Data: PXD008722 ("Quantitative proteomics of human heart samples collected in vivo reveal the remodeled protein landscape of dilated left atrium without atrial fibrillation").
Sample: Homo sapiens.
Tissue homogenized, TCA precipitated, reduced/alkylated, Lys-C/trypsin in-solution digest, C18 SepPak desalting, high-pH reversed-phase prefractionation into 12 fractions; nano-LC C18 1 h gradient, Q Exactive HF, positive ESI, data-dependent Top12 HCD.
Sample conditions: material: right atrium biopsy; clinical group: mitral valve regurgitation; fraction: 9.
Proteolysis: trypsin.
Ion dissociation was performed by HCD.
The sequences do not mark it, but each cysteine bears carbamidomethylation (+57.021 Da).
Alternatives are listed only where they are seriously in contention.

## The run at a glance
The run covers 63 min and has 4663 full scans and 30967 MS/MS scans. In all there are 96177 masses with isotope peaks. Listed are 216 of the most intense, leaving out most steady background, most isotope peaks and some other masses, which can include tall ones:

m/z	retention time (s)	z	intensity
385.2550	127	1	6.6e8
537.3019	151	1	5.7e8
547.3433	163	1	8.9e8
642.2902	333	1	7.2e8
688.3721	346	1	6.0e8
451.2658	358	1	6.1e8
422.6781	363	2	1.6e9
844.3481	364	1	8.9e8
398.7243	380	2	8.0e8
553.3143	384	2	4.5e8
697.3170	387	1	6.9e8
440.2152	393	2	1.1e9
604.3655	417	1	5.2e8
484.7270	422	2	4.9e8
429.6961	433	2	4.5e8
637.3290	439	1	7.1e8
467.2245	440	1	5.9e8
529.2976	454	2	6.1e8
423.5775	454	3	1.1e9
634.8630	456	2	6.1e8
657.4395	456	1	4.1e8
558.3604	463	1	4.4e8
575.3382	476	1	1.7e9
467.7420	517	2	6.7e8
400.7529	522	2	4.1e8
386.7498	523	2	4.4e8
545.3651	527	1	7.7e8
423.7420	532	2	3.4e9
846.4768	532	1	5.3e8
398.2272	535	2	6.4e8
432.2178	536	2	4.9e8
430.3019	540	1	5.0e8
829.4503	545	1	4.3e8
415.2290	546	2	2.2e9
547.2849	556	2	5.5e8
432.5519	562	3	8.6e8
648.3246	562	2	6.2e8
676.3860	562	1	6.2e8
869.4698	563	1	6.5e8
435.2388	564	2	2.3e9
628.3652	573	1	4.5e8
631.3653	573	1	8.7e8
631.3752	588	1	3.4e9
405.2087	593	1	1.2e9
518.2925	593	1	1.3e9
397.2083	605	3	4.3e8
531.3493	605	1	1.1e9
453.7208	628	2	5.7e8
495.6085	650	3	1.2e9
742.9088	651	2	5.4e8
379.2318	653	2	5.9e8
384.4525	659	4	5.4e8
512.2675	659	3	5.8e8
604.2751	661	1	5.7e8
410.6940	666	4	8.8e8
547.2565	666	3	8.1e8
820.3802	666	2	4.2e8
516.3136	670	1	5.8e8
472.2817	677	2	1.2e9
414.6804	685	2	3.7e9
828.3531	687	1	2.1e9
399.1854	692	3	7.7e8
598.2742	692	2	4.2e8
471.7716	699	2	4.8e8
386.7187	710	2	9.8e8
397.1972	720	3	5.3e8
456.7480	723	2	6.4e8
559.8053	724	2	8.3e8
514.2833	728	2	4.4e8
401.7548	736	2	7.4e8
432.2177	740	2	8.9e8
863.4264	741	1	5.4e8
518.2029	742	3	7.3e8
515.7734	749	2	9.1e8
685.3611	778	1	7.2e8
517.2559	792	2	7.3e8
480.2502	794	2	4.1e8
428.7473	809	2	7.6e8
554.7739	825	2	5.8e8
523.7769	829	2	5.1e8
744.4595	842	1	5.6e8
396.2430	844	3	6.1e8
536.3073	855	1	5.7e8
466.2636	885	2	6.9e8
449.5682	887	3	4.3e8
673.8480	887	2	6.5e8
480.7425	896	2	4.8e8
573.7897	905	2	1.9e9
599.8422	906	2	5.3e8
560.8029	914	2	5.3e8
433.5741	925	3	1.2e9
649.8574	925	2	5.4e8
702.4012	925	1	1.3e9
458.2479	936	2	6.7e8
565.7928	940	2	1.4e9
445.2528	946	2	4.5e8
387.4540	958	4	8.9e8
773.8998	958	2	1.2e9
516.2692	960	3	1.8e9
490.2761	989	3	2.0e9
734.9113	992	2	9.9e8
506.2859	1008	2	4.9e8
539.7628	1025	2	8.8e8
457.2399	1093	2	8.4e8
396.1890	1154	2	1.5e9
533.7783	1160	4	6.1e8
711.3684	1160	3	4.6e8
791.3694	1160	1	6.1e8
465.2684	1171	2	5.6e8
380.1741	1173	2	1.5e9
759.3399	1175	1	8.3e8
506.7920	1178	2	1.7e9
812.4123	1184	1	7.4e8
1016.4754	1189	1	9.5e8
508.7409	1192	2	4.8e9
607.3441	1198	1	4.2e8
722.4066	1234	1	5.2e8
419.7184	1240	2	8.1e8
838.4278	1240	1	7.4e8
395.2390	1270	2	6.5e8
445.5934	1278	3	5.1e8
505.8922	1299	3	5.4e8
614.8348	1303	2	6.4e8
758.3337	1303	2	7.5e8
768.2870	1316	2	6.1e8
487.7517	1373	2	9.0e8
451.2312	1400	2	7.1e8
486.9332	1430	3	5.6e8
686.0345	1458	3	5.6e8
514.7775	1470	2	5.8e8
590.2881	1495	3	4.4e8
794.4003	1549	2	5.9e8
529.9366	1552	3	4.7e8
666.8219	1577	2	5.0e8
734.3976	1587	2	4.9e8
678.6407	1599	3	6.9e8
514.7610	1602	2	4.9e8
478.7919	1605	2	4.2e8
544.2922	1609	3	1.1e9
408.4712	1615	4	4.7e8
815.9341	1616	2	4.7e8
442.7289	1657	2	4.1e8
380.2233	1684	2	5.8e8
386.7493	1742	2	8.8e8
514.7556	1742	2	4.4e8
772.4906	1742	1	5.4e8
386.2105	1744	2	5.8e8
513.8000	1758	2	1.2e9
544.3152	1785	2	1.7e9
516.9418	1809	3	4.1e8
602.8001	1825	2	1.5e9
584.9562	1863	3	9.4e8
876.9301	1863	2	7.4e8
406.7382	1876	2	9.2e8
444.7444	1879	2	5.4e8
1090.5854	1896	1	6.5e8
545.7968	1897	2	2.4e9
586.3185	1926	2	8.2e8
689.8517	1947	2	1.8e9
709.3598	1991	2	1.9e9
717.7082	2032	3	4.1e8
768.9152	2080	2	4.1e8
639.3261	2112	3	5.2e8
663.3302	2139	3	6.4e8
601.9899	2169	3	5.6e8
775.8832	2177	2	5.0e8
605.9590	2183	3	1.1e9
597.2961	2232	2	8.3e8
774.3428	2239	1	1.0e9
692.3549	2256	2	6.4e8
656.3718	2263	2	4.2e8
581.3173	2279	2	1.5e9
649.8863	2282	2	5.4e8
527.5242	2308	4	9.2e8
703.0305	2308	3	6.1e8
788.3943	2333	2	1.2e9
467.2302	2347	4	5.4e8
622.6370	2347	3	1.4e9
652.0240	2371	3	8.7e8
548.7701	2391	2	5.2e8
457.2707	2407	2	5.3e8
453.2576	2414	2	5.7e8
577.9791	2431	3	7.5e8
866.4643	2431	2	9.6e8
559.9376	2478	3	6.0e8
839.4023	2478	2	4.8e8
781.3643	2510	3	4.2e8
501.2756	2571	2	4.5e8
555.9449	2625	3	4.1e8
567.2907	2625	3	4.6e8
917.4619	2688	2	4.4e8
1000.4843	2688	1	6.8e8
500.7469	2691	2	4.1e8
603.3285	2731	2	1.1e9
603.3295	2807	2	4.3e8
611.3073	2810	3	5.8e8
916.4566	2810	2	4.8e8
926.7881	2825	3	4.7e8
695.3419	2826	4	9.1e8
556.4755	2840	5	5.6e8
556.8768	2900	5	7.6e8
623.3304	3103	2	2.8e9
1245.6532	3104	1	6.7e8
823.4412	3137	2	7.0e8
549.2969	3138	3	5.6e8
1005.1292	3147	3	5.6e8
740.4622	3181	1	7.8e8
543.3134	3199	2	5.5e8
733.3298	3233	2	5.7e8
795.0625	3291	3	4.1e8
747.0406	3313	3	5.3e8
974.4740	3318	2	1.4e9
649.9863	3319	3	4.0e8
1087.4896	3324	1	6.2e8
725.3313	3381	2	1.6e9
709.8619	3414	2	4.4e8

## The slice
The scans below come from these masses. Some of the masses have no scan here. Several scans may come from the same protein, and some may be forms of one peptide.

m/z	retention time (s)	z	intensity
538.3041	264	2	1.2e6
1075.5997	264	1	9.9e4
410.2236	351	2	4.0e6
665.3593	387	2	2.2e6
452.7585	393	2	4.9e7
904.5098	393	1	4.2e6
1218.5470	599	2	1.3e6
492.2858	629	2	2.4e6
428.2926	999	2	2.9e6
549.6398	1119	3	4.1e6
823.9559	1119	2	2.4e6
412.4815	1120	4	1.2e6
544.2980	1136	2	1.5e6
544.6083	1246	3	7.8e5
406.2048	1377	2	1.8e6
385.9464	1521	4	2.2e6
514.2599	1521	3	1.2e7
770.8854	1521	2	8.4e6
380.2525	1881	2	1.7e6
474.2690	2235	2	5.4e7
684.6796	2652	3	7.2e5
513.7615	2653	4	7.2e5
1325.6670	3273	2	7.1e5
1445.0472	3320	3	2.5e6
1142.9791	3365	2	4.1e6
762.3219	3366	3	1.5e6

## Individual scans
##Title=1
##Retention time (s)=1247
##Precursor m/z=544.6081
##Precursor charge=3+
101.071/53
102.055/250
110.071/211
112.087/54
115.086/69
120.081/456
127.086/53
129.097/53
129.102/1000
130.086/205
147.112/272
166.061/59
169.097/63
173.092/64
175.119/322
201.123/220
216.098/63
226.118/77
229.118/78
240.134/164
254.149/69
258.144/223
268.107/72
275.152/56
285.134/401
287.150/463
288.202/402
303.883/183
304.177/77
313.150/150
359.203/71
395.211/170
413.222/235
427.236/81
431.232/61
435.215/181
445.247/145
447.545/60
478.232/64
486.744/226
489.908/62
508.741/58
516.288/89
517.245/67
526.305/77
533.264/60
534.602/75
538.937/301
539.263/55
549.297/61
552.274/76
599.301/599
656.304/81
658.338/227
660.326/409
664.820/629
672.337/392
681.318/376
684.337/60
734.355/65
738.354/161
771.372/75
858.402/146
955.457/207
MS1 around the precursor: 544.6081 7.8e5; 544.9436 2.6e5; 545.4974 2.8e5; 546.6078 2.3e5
Peak assignments: [(175.119, "y1 +R"), (359.203, "y3 +SP"), (486.744, "y9++"), (599.301, "y11++ +PQ"), (664.820, "y12++ +M"), (304.177, "b2 +FR"), (435.215, "b3 +M"), (660.326, "b5 +PQ"), (684.337, "y6-NH3"), (771.372, "y7-NH3"), (858.402, "y8-NH3"), (955.457, "y9-NH3"), (478.232, "y9-NH3++"), (656.304, "y12-NH3++"), (734.355, "y13-NH3++"), (287.150, "b2-NH3"), (313.150, "internal-QPS"), (101.071, "Q immonium"), (102.055, "E immonium"), (112.087, "R-NH3 immonium"), (120.081, "F immonium")]
Putative peptide: FRMPQPSSGRESPR [probable]
From: NADH dehydrogenase [ubiquinone] flavoprotein 3, mitochondrial (NDUFV3, P56181)

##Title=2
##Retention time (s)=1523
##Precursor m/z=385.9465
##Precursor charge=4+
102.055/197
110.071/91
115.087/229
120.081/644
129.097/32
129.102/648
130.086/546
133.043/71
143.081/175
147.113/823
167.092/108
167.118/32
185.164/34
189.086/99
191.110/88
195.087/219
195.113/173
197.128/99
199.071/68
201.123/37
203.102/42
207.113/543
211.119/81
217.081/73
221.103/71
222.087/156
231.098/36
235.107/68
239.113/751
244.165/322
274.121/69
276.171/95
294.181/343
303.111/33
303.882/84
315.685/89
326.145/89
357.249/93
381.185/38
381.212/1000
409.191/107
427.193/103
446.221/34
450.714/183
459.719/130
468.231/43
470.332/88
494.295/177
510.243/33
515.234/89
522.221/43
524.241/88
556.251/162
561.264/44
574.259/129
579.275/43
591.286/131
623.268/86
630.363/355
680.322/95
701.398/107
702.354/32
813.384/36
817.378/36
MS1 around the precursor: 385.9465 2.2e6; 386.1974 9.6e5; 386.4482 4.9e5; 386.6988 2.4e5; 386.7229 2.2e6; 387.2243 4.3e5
Peak assignments: [(147.113, "y1 +K"), (294.181, "y2 +F"), (381.212, "y3 +S"), (191.110, "y3++"), (494.295, "y4 +I"), (239.113, "b2 +TH"), (326.145, "b3 +S"), (427.193, "b4 +T"), (574.259, "b5 +F"), (702.354, "b6 +K"), (817.378, "b7 +N[+0.9840]"), (409.191, "b7++"), (459.719, "b8++ +T"), (524.241, "b9++ +E"), (129.102, "y1-H2O"), (130.086, "y1-NH3"), (276.171, "y2-H2O"), (221.103, "b2-H2O"), (556.251, "b5-H2O"), (450.714, "b8-H2O++"), (515.234, "b9-H2O++"), (211.119, "a2"), (189.086, "internal-ST"), (199.071, "internal-N[+0.9840]T-H2O"), (201.123, "internal-IS"), (203.102, "internal-TE-CO"), (207.113, "internal-SF-CO"), (217.081, "internal-N[+0.9840]T"), (231.098, "internal-TE"), (235.107, "internal-SF"), (102.055, "E immonium"), (110.071, "H immonium"), (120.081, "F immonium")]
Putative peptide: THSTFKN[+0.9840]TEISFK [probable]
From: Fatty acid-binding protein, heart (FABP3, P05413)

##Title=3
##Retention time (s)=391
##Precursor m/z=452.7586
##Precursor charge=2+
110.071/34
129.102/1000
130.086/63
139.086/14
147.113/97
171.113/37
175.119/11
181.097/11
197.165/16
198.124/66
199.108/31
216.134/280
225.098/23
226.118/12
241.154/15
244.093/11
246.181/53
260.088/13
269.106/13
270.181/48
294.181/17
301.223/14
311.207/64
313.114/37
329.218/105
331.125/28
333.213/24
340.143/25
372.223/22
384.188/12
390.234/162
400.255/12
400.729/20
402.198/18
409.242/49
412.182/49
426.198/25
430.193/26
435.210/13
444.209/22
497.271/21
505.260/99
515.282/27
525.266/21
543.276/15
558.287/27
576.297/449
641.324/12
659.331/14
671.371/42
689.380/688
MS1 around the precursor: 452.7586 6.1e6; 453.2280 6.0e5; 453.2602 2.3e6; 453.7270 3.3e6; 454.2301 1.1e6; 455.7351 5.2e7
Peak assignments: [(147.113, "y1 +K"), (246.181, "y2 +V"), (333.213, "y3 +S"), (390.234, "y4 +G"), (505.260, "y5 +D"), (576.297, "y6 +A"), (689.380, "y7 +I"), (409.242, "y8++ +K"), (216.134, "b2 +SK"), (329.218, "b3 +I"), (400.255, "b4 +A"), (515.282, "b5 +D"), (659.331, "b7 +GS"), (129.102, "y1-H2O"), (130.086, "y1-NH3"), (372.223, "y4-H2O"), (558.287, "y6-H2O"), (671.371, "y7-H2O"), (400.729, "y8-NH3++"), (198.124, "b2-H2O"), (199.108, "b2-NH3"), (311.207, "b3-H2O"), (497.271, "b5-H2O"), (641.324, "b7-H2O"), (301.223, "a3"), (244.093, "internal-ADG"), (260.088, "internal-DGS"), (331.125, "internal-ADGS")]
Putative peptide: SKIADGSVK [confident]
From: Aldo-keto reductase family 1 member C1 (AKR1C1, Q04828) (or a close relative)

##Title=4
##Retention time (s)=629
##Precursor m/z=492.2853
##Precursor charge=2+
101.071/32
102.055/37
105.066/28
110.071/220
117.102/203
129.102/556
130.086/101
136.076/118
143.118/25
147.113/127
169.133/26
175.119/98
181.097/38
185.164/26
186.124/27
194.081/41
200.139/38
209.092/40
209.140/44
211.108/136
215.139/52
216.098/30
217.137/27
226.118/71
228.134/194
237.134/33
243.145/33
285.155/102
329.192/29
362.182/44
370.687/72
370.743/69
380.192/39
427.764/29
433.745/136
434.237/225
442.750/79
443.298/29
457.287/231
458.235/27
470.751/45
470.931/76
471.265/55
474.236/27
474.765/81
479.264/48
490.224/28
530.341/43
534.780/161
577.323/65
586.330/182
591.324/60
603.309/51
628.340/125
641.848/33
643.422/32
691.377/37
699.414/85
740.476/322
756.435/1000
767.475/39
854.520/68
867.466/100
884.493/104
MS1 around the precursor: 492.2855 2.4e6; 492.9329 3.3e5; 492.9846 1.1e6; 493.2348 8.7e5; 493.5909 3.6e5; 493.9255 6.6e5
Peak assignments: [(147.113, "y1 +K"), (457.287, "y4 +GPR"), (586.330, "y5 +E"), (699.414, "y6 +L"), (756.435, "y7 +G"), (884.493, "y8 +Q"), (442.750, "y8++"), (228.134, "b2 +VQ"), (285.155, "b3 +G"), (129.102, "y1-H2O"), (130.086, "y1-NH3"), (867.466, "y8-NH3"), (433.745, "y8-H2O++"), (434.237, "y8-NH3++"), (211.108, "b2-NH3"), (200.139, "a2"), (101.071, "Q immonium"), (102.055, "E immonium")]
Putative peptide: VQGLEGPRK [confident]
From: Nestin (NES, P48681)

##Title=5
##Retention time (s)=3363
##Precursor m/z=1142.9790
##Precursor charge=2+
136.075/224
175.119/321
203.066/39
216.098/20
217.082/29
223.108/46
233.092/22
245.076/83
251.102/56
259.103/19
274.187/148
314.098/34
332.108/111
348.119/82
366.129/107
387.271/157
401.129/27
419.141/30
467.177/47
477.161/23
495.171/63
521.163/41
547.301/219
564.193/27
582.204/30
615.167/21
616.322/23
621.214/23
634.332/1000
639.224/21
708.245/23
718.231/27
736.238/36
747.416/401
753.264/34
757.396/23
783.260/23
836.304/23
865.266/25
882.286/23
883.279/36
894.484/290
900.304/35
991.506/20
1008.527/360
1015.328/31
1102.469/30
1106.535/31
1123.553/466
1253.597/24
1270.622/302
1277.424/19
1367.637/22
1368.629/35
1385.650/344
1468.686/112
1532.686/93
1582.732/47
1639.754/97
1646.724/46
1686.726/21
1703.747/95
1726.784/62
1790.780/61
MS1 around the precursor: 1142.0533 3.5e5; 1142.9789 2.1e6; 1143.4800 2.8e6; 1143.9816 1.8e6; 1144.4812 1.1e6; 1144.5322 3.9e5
Peak assignments: [(175.119, "y1 +R"), (274.187, "y2 +V"), (387.271, "y3 +L"), (547.301, "y4 +C"), (634.332, "y5 +S"), (747.416, "y6 +I"), (894.484, "y7 +F"), (1008.527, "y8 +N"), (1123.553, "y9 +D"), (1270.622, "y10 +F"), (1385.650, "y11 +D"), (1532.686, "y12 +M[+15.9949]"), (1646.724, "y13 +N"), (1703.747, "y14 +G"), (1790.780, "y15 +S"), (251.102, "b2 +YS"), (366.129, "b3 +D"), (495.171, "b4 +E"), (582.204, "b5 +S"), (639.224, "b6 +G"), (753.264, "b7 +N"), (900.304, "b8 +M[+15.9949]"), (1015.328, "b9 +D"), (1277.424, "b11 +FD"), (616.322, "y5-H2O"), (991.506, "y8-NH3"), (1106.535, "y9-NH3"), (1253.597, "y10-NH3"), (1367.637, "y11-H2O"), (1368.629, "y11-NH3"), (1468.686, "y12-CH4SO"), (1582.732, "y13-CH4SO"), (1639.754, "y14-CH4SO"), (1686.726, "y14-NH3"), (1726.784, "y15-CH4SO"), (233.092, "b2-H2O"), (348.119, "b3-H2O"), (477.161, "b4-H2O"), (564.193, "b5-H2O"), (621.214, "b6-H2O"), (736.238, "b7-NH3"), (836.304, "b8-CH4SO"), (882.286, "b8-H2O"), (883.279, "b8-NH3"), (223.108, "a2"), (467.177, "a4"), (203.066, "internal-SD"), (217.082, "internal-ES"), (245.076, "internal-DE"), (259.103, "internal-SGN"), (314.098, "internal-SDE-H2O"), (332.108, "internal-SDE"), (419.141, "internal-SDES"), (136.075, "Y immonium")]
Putative peptide: YSDESGNM[+15.9949]DFDNFISCLVR [confident]
From: Calpain small subunit 1 (CAPNS1, P04632)

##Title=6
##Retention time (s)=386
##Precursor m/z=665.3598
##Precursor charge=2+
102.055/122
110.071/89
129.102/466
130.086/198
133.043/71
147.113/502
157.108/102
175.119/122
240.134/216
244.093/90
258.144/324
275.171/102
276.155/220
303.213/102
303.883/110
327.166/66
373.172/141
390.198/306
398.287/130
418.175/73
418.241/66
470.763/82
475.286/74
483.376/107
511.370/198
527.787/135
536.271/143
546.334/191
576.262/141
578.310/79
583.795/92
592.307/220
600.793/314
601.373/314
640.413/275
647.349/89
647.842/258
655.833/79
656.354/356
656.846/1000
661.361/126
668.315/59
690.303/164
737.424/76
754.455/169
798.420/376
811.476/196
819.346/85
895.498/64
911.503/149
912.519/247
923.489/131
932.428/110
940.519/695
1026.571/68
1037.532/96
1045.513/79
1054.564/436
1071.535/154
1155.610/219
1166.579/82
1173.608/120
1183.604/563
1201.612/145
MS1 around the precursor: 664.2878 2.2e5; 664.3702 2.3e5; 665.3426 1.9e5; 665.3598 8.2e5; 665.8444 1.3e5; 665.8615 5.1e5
Peak assignments: [(147.113, "y1 +K"), (276.155, "y2 +E"), (390.198, "y3 +N"), (576.262, "y5 +GE"), (690.303, "y6 +N"), (819.346, "y7 +E"), (932.428, "y8 +I"), (1045.513, "y9 +I"), (1173.608, "y10 +K"), (398.287, "b3 +RKI"), (511.370, "b4 +I"), (640.413, "b5 +E"), (754.455, "b6 +N"), (811.476, "b7 +G"), (940.519, "b8 +E"), (470.763, "b8++"), (1054.564, "b9 +N"), (527.787, "b9++"), (1183.604, "b10 +E"), (592.307, "b10++"), (129.102, "y1-H2O"), (130.086, "y1-NH3"), (258.144, "y2-H2O"), (373.172, "y3-NH3"), (737.424, "b6-NH3"), (923.489, "b8-NH3"), (1037.532, "b9-NH3"), (1166.579, "b10-NH3"), (583.795, "b10-NH3++"), (483.376, "a4"), (912.519, "a8"), (1026.571, "a9"), (1155.610, "a10"), (656.354, "prec-H2O++"), (656.846, "prec-NH3++"), (244.093, "internal-EN"), (102.055, "E immonium")]
Putative peptide: RKIIENGENEK [confident]
From: Oligoribonuclease, mitochondrial (REXO2, Q9Y3B8)

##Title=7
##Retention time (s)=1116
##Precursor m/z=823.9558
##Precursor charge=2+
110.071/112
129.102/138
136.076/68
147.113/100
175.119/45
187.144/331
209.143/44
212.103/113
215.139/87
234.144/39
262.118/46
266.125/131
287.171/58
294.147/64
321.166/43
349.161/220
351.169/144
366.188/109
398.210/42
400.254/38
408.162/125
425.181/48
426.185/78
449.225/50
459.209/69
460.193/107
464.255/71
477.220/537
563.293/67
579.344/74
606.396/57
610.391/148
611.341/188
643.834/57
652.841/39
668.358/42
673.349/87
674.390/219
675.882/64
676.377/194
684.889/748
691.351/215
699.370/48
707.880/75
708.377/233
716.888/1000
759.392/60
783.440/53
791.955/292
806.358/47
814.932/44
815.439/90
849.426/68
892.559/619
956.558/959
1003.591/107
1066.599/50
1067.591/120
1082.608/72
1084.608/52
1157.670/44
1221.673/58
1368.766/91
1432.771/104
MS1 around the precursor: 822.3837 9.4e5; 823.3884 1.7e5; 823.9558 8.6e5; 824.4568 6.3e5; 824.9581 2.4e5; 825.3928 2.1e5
Peak assignments: [(147.113, "y1 +K"), (294.147, "y2 +M[+15.9949]"), (351.169, "y3 +G"), (464.255, "y4 +L"), (674.390, "y6 +PL"), (956.558, "y9 +PGK"), (1084.608, "y10 +Q"), (1221.673, "y11 +H"), (611.341, "y11++"), (668.358, "y12++ +N"), (1432.771, "y13 +P"), (716.888, "y13++"), (215.139, "b2 +TI"), (563.293, "b5 +PNH"), (691.351, "b6 +Q"), (129.102, "y1-H2O"), (287.171, "y3-CH4SO"), (400.254, "y4-CH4SO"), (610.391, "y6-CH4SO"), (892.559, "y9-CH4SO"), (1067.591, "y10-NH3"), (1157.670, "y11-CH4SO"), (579.344, "y11-CH4SO++"), (1368.766, "y13-CH4SO"), (684.889, "y13-CH4SO++"), (708.377, "y13-NH3++"), (187.144, "a2"), (791.955, "prec-CH4SO++"), (815.439, "prec-NH3++"), (212.103, "internal-PN"), (266.125, "internal-HQ"), (349.161, "internal-PNH"), (477.220, "internal-PNHQ"), (606.396, "internal-PGKPLL"), (110.071, "H immonium")]
Putative peptide: TIPNHQPGKPLLGM[+15.9949]K [confident]
From: Ubiquinone biosynthesis O-methyltransferase, mitochondrial (COQ3, Q9NZJ6)

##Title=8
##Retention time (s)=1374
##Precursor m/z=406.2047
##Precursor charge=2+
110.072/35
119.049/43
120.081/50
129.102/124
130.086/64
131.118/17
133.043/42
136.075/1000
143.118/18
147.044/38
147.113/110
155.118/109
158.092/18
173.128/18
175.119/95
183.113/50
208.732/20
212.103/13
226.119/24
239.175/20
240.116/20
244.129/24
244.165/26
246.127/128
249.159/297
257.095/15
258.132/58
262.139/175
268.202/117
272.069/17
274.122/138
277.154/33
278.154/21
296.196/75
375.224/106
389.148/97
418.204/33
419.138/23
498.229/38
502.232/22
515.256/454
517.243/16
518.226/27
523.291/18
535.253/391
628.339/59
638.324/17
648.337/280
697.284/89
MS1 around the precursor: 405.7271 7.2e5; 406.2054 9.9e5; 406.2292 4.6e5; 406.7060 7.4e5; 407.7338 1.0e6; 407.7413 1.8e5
Peak assignments: [(147.113, "y1 +K"), (535.253, "y5"), (648.337, "y6 +L"), (277.154, "b2 +YL"), (129.102, "y1-H2O"), (130.086, "y1-NH3"), (517.243, "y5-H2O"), (518.226, "y5-NH3"), (249.159, "a2"), (389.148, "internal-GM[+15.9949]PS"), (136.075, "Y immonium")]
Putative peptide: YLGM[+15.9949]PSK [possible]
From: Inactive dipeptidyl peptidase 10 (DPP10, Q8N608), if the peptide is right

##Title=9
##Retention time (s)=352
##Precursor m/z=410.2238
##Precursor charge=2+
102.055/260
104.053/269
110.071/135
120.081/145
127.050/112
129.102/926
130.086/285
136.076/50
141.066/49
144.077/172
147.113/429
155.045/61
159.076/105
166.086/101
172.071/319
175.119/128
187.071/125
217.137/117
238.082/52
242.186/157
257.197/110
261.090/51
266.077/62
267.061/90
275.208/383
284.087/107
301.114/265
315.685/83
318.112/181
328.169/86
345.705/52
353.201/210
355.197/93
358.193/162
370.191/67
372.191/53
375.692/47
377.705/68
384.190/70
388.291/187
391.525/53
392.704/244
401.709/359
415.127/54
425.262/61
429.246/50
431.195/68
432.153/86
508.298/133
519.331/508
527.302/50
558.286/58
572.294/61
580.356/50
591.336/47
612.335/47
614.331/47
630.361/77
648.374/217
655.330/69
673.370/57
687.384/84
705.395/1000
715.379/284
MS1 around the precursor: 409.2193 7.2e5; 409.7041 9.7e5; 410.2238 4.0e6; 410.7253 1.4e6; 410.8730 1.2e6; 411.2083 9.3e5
Peak assignments: [(147.113, "y1 +K"), (275.208, "y2 +K"), (388.291, "y3 +I"), (519.331, "y4 +M"), (648.374, "y5 +E"), (705.395, "y6 +G"), (353.201, "y6++"), (172.071, "b2 +NG"), (301.114, "b3 +E"), (432.153, "b4 +M"), (129.102, "y1-H2O"), (130.086, "y1-NH3"), (257.197, "y2-H2O"), (630.361, "y5-H2O"), (315.685, "y5-H2O++"), (687.384, "y6-H2O"), (155.045, "b2-NH3"), (284.087, "b3-NH3"), (415.127, "b4-NH3"), (144.077, "a2"), (401.709, "prec-NH3++"), (159.076, "internal-GE-CO"), (187.071, "internal-GE"), (242.186, "internal-IK"), (261.090, "internal-EM"), (318.112, "internal-GEM"), (431.195, "internal-GEMI"), (102.055, "E immonium"), (104.053, "M immonium")]
Putative peptide: NGEMIKK [confident]
From: Far upstream element-binding protein 3 (FUBP3, Q96I24) (or a close relative)

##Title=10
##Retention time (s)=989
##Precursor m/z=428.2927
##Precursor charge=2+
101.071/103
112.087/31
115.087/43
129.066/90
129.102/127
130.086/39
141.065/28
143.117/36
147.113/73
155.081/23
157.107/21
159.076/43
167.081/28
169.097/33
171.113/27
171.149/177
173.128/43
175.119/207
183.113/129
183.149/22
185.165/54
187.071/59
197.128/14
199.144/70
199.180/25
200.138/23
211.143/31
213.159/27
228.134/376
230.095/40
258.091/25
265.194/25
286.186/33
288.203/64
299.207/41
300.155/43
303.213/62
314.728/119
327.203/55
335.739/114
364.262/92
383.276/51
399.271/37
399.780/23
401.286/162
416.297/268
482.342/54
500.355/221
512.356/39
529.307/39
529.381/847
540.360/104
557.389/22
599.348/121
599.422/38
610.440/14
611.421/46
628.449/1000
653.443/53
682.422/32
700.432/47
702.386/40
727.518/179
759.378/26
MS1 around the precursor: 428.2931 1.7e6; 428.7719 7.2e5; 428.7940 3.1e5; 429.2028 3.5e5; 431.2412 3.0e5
Peak assignments: [(147.113, "y1 +K"), (303.213, "y2 +R"), (416.297, "y3 +L"), (529.381, "y4 +I"), (265.194, "y4++"), (628.449, "y5 +V"), (314.728, "y5++"), (727.518, "y6 +V"), (364.262, "y6++"), (399.780, "y7++ +A"), (129.066, "b2 +GA"), (228.134, "b3 +V"), (327.203, "b4 +V"), (129.102, "y1-H2O"), (130.086, "y1-NH3"), (286.186, "y2-NH3"), (399.271, "y3-NH3"), (512.356, "y4-NH3"), (611.421, "y5-NH3"), (101.071, "a2"), (200.138, "a3"), (299.207, "a4"), (143.117, "internal-AV-CO"), (171.113, "internal-AV"), (171.149, "internal-VV-CO"), (185.165, "internal-VI-CO"), (199.144, "internal-VV"), (213.159, "internal-VI"), (383.276, "internal-ILR"), (482.342, "internal-VILR"), (112.087, "R-NH3 immonium")]
Putative peptide: GAVVILRK [confident]
From: Integrin alpha-7 (ITGA7, Q13683)

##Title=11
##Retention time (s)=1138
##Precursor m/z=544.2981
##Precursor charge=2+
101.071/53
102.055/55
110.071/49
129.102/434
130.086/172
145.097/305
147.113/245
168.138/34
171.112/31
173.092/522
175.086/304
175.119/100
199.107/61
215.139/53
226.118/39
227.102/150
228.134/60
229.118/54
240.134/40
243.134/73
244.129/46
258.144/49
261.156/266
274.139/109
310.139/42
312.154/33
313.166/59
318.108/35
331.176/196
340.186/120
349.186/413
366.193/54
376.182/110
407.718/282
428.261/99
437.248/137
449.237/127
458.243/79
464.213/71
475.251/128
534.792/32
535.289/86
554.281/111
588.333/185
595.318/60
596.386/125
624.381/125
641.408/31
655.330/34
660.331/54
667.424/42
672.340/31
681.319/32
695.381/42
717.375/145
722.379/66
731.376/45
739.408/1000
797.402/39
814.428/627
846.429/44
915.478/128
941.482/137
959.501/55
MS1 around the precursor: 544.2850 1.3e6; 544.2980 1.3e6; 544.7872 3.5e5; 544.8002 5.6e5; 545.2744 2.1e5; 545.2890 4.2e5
Peak assignments: [(147.113, "y1 +K"), (349.186, "y2 +W[+15.9949]"), (464.213, "y3 +D"), (660.331, "y5 +PV"), (428.261, "b4"), (624.381, "b6 +PV"), (739.408, "b7 +D"), (941.482, "b8 +W[+15.9949]"), (129.102, "y1-H2O"), (130.086, "y1-NH3"), (331.176, "y2-H2O"), (722.379, "b7-NH3"), (596.386, "a6"), (535.289, "prec-H2O++"), (312.154, "internal-PVD")]
Putative peptide: RVATPVDW[+15.9949]K [probable]
From: Peroxiredoxin-6 (PRDX6, P30041)

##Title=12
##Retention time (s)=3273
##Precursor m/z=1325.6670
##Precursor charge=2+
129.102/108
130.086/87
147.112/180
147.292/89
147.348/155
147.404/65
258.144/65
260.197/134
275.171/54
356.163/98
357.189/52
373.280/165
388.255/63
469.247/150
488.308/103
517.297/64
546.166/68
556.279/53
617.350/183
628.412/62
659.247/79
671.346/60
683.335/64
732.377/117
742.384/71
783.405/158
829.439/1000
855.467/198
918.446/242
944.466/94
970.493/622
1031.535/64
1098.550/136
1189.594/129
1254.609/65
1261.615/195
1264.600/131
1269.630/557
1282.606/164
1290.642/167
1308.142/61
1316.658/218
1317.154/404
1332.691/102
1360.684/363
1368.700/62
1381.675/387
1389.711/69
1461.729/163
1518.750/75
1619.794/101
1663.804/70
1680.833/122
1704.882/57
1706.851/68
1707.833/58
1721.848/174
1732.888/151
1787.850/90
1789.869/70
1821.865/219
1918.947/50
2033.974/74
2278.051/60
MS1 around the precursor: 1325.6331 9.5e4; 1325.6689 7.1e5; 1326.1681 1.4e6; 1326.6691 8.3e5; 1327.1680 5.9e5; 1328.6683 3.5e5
Peak assignments: [(147.112, "y1 +K"), (260.197, "y2 +I"), (373.280, "y3 +L"), (488.308, "y4 +D"), (617.350, "y5 +E"), (732.377, "y6 +D"), (918.446, "y8 +GE"), (1189.594, "y11 +GTI"), (1290.642, "y12 +T"), (1389.711, "y13 +V"), (1680.833, "y15 +QY"), (357.189, "b3 +RAE"), (671.346, "b6 +ISN"), (742.384, "b7 +A"), (855.467, "b8 +I"), (970.493, "b9 +D"), (1098.550, "b10 +Q"), (1261.615, "b11 +Y"), (1360.684, "b12 +V"), (1461.729, "b13 +T"), (1518.750, "b14 +G"), (1619.794, "b15 +T"), (1732.888, "b16 +I"), (1918.947, "b18 +GE"), (2033.974, "b19 +D"), (2278.051, "b21 +ED"), (129.102, "y1-H2O"), (130.086, "y1-NH3"), (1663.804, "y15-NH3"), (1332.691, "a12"), (1704.882, "a16"), (1316.658, "prec-H2O++"), (1317.154, "prec-NH3++"), (258.144, "internal-VTG")]
Putative peptide: RAEISNAIDQYVTGTIGEDEDLIK [confident]
From: Bifunctional purine biosynthesis protein ATIC (ATIC, P31939)

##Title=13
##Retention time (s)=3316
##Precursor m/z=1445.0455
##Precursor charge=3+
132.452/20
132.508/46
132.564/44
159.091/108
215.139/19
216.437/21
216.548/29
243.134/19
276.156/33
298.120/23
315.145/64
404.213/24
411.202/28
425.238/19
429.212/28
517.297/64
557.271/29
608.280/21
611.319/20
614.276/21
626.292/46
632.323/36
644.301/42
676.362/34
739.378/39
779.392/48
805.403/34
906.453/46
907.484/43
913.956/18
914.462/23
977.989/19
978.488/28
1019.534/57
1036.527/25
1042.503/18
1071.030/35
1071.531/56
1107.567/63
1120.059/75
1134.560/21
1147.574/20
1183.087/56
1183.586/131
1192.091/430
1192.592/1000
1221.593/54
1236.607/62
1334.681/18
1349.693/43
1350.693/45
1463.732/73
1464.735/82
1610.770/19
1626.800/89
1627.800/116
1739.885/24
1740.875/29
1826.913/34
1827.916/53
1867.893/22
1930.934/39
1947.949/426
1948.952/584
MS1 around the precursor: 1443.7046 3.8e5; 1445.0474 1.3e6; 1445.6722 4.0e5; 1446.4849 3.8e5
Peak assignments: [(779.392, "y7"), (632.323, "y12++"), (1463.732, "b13"), (1739.885, "b15 +EF"), (1826.913, "b16 +S"), (913.956, "b16++"), (1042.503, "b19++ +SGL"), (906.453, "y17-H2O++"), (1867.893, "b35-NH3++"), (914.462, "b16++ M+1"), (1464.735, "b13 M+1"), (1740.875, "b15 M+1"), (1827.916, "b16 M+1")]
Putative peptide: VHGLRNVQAEEMVEFSSGLKGM[+15.9949]SLNLEPDNVGVVVFGN[+0.9840]DK selected as M+1 [unlikely] / VHGLRNVQAEEMVEFSSGLKGM[+15.9949]SLNLEPDN[+0.9840]VGVVVFGNDK selected as M+1 [unlikely] / VHGLRNVQAEEMVEFSSGLKGM[+15.9949]SLN[+0.9840]LEPDNVGVVVFGNDK selected as M+1 [unlikely]
From: ATP synthase F(1) complex subunit alpha, mitochondrial (ATP5F1A, P25705), if the peptide is right

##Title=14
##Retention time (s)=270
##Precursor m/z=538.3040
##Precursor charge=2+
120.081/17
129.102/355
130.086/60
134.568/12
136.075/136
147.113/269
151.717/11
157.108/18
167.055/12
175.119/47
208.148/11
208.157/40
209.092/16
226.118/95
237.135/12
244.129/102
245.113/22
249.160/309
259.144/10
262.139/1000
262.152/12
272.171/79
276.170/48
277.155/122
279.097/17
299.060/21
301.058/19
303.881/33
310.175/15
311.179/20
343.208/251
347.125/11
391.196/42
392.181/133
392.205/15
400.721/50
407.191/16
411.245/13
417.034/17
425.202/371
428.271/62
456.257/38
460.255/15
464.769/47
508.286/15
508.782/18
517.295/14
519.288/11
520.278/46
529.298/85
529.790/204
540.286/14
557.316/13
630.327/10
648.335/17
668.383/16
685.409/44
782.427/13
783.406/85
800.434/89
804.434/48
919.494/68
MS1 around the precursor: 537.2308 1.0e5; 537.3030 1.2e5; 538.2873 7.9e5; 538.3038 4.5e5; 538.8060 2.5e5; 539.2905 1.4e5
Peak assignments: [(175.119, "y1 +R"), (272.171, "y2 +P"), (428.271, "y3 +R"), (557.316, "y4 +E"), (685.409, "y5 +K"), (343.208, "y5++"), (800.434, "y6 +D"), (400.721, "y6++"), (464.769, "y7++ +K"), (276.170, "b2 +FK"), (391.196, "b3 +D"), (519.288, "b4 +K"), (648.335, "b5 +E"), (804.434, "b6 +R"), (157.108, "y1-H2O"), (411.245, "y3-NH3"), (540.286, "y4-NH3"), (668.383, "y5-NH3"), (782.427, "y6-H2O"), (783.406, "y6-NH3"), (392.205, "y6-NH3++"), (456.257, "y7-NH3++"), (259.144, "b2-NH3"), (630.327, "b5-H2O"), (529.298, "prec-H2O++"), (529.790, "prec-NH3++"), (120.081, "F immonium")]
Putative peptide: FKDKERPR [confident]
From: Insulin-degrading enzyme (IDE, P14735)

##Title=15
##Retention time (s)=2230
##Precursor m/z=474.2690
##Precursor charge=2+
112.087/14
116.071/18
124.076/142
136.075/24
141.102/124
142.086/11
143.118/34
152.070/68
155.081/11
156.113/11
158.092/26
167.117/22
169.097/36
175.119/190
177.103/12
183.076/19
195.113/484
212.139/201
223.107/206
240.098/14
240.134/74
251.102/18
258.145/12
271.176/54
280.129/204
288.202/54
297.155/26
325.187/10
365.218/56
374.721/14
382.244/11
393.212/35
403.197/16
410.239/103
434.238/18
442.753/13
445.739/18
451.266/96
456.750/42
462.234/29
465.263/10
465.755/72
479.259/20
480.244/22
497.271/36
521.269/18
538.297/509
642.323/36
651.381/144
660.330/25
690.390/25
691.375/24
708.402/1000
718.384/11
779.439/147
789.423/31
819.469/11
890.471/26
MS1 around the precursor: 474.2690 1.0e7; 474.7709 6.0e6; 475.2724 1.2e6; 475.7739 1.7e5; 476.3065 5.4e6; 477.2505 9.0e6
Peak assignments: [(175.119, "y1 +R"), (288.202, "y2 +I"), (690.390, "y5 +W[+31.9898]LA"), (258.145, "b3 +LGS"), (660.330, "b6 +W[+31.9898]LA"), (158.092, "y1-NH3"), (271.176, "y2-NH3"), (240.134, "b3-H2O"), (642.323, "b6-H2O"), (143.118, "a2"), (465.263, "prec-H2O++"), (465.755, "prec-NH3++"), (112.087, "R-NH3 immonium")]
Putative peptide: LGSW[+31.9898]LAIR [unlikely]
From: Tight junction protein 1 (TJP1, Q07157), if the peptide is right

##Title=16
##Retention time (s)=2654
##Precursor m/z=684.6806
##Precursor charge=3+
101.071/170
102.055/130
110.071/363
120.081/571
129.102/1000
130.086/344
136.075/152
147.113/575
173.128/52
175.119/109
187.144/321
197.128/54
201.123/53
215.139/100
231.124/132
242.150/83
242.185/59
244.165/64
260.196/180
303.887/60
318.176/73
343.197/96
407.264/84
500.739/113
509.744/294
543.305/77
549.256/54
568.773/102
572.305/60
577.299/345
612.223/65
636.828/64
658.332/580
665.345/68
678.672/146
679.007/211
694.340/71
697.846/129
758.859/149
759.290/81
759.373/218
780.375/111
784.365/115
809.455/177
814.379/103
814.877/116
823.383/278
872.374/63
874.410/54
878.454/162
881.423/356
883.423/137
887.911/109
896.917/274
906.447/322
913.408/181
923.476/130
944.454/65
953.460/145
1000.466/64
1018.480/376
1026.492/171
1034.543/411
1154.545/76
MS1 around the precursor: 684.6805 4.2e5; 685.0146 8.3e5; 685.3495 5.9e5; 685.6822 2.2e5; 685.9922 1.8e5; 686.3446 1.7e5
Peak assignments: [(147.113, "y1 +K"), (260.196, "y2 +L"), (407.264, "y3 +F"), (665.345, "y5 +EE"), (780.375, "y6 +D"), (881.423, "y7 +T"), (1018.480, "y8 +H"), (509.744, "y8++"), (697.846, "y11++ +TFK"), (543.305, "b4"), (658.332, "b5 +D"), (759.373, "b6 +T"), (906.447, "b7 +F"), (1034.543, "b8 +K"), (636.828, "b10++ +HT"), (694.340, "b11++ +D"), (758.859, "b12++ +E"), (823.383, "b13++ +E"), (896.917, "b14++ +F"), (953.460, "b15++ +L"), (129.102, "y1-H2O"), (130.086, "y1-NH3"), (242.185, "y2-H2O"), (1000.466, "y8-H2O"), (500.739, "y8-H2O++"), (577.299, "b9-H2O++"), (814.379, "b13-H2O++"), (814.877, "b13-NH3++"), (887.911, "b14-H2O++"), (944.454, "b15-H2O++"), (878.454, "a7"), (678.672, "prec-H2O+++"), (679.007, "prec-NH3+++"), (102.055, "E immonium"), (110.071, "H immonium"), (120.081, "F immonium")]
Putative peptide: RCLLDTFKHTDEEFLK [confident]
From: Integrin-linked kinase-associated serine/threonine phosphatase 2C (ILKAP, Q9H0C8)

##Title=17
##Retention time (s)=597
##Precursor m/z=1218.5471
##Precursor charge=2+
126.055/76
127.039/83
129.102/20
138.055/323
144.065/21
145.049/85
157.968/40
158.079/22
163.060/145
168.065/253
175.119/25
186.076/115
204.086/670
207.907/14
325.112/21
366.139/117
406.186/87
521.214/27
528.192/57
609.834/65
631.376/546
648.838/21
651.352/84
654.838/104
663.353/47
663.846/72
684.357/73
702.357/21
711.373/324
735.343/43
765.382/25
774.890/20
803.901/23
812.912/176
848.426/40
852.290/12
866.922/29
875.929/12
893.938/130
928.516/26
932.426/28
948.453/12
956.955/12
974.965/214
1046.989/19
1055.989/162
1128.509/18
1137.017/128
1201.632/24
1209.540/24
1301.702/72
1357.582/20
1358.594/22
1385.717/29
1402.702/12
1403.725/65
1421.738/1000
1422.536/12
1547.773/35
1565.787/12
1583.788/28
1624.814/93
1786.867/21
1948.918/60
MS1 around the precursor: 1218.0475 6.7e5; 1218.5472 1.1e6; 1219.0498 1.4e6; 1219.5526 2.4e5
Peak assignments: [(175.119, "y1 +R"), (406.186, "y3 +CA"), (521.214, "y4 +D"), (735.343, "y6 +TL"), (848.426, "y7 +I"), (138.055, "oxonium HexNAc fragment"), (144.065, "oxonium HexNAc fragment"), (168.065, "oxonium HexNAc-2H2O"), (186.076, "oxonium HexNAc-H2O"), (204.086, "oxonium HexNAc"), (366.139, "oxonium HexHexNAc"), (528.192, "oxonium Hex2HexNAc"), (609.834, "Y0++"), (711.373, "Y1++"), (812.912, "Y2++"), (893.938, "Y3++"), (974.965, "Y4++"), (1055.989, "Y5++"), (1421.738, "Y1"), (1624.814, "Y2"), (1786.867, "Y3"), (1948.918, "Y4")]
Putative peptide: KKN[+1216.4229]ITLDCAR selected as M+1 [probable]
From: Integrin alpha-7 (ITGA7, Q13683)

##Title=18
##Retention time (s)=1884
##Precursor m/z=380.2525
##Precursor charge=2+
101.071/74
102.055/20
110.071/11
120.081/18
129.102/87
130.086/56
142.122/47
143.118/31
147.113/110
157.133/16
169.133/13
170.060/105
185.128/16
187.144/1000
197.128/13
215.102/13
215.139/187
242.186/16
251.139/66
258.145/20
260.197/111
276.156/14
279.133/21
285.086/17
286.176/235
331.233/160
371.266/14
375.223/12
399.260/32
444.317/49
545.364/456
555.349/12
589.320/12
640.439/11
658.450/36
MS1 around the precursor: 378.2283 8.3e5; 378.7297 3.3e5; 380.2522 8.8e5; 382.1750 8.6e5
Peak assignments: [(147.113, "y1 +K"), (260.197, "y2 +L"), (331.233, "y3 +A"), (444.317, "y4 +I"), (545.364, "y5 +T"), (658.450, "y6 +I"), (215.139, "b2 +TI"), (129.102, "y1-H2O"), (130.086, "y1-NH3"), (242.186, "y2-H2O"), (640.439, "y6-H2O"), (197.128, "b2-H2O"), (187.144, "a2"), (157.133, "internal-IA-CO"), (185.128, "internal-IA"), (286.176, "internal-TIA"), (399.260, "internal-ITIA")]
Putative peptide: TITIALK [probable]
From: Synaptojanin-1 (SYNJ1, O43426) (or a close relative)

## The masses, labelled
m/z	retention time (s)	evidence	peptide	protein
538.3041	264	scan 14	FKDKERPR	IDE
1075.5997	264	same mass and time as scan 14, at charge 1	FKDKERPR	IDE
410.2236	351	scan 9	NGEMIKK	FUBP3 (or a close relative)
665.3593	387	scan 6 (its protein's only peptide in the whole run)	RKIIENGENEK	REXO2 (rests on one peptide)
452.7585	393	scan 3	SKIADGSVK	AKR1C1 (or a close relative)
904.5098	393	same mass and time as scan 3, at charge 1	SKIADGSVK	AKR1C1 (or a close relative)
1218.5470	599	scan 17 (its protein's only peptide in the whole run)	KKN[+1216.4229]ITLDCAR selected as M+1	ITGA7 (rests on one peptide)
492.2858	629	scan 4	VQGLEGPRK	NES
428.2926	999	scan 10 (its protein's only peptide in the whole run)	GAVVILRK	ITGA7 (rests on one peptide)
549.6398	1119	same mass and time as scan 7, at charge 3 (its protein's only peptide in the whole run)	TIPNHQPGKPLLGM[+15.9949]K	COQ3 (rests on one peptide)
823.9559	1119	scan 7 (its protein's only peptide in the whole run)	TIPNHQPGKPLLGM[+15.9949]K	COQ3 (rests on one peptide)
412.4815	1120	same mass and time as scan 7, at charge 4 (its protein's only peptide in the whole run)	TIPNHQPGKPLLGM[+15.9949]K	COQ3 (rests on one peptide)
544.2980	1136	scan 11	RVATPVDW[+15.9949]K	PRDX6
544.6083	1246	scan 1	FRMPQPSSGRESPR	NDUFV3
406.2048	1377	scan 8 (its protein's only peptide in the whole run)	YLGM[+15.9949]PSK (only a guess)	DPP10, if the peptide is right (rests on one peptide)
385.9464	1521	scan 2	THSTFKN[+0.9840]TEISFK	FABP3
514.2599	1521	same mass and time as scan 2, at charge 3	THSTFKN[+0.9840]TEISFK	FABP3
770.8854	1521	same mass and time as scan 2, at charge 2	THSTFKN[+0.9840]TEISFK	FABP3
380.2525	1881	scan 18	TITIALK	SYNJ1 (or a close relative)
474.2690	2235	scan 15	LGSW[+31.9898]LAIR (only a guess)	TJP1, if the peptide is right
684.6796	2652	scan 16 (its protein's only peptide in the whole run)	RCLLDTFKHTDEEFLK	ILKAP (rests on one peptide)
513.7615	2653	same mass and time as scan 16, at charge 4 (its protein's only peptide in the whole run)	RCLLDTFKHTDEEFLK	ILKAP (rests on one peptide)
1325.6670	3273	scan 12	RAEISNAIDQYVTGTIGEDEDLIK	ATIC
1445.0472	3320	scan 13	VHGLRNVQAEEMVEFSSGLKGM[+15.9949]SLNLEPDNVGVVVFGN[+0.9840]DK selected as M+1 (only a guess)	ATP5F1A, if the peptide is right
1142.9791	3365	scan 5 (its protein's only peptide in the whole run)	YSDESGNM[+15.9949]DFDNFISCLVR	CAPNS1 (rests on one peptide)
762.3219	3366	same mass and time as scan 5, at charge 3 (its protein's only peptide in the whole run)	YSDESGNM[+15.9949]DFDNFISCLVR	CAPNS1 (rests on one peptide)

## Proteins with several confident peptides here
- Scans 10 and 17: 2 peptides of Integrin alpha-7 (ITGA7, Q13683). These scans cover residues 336-343 and 987-996 of its 1181 residues.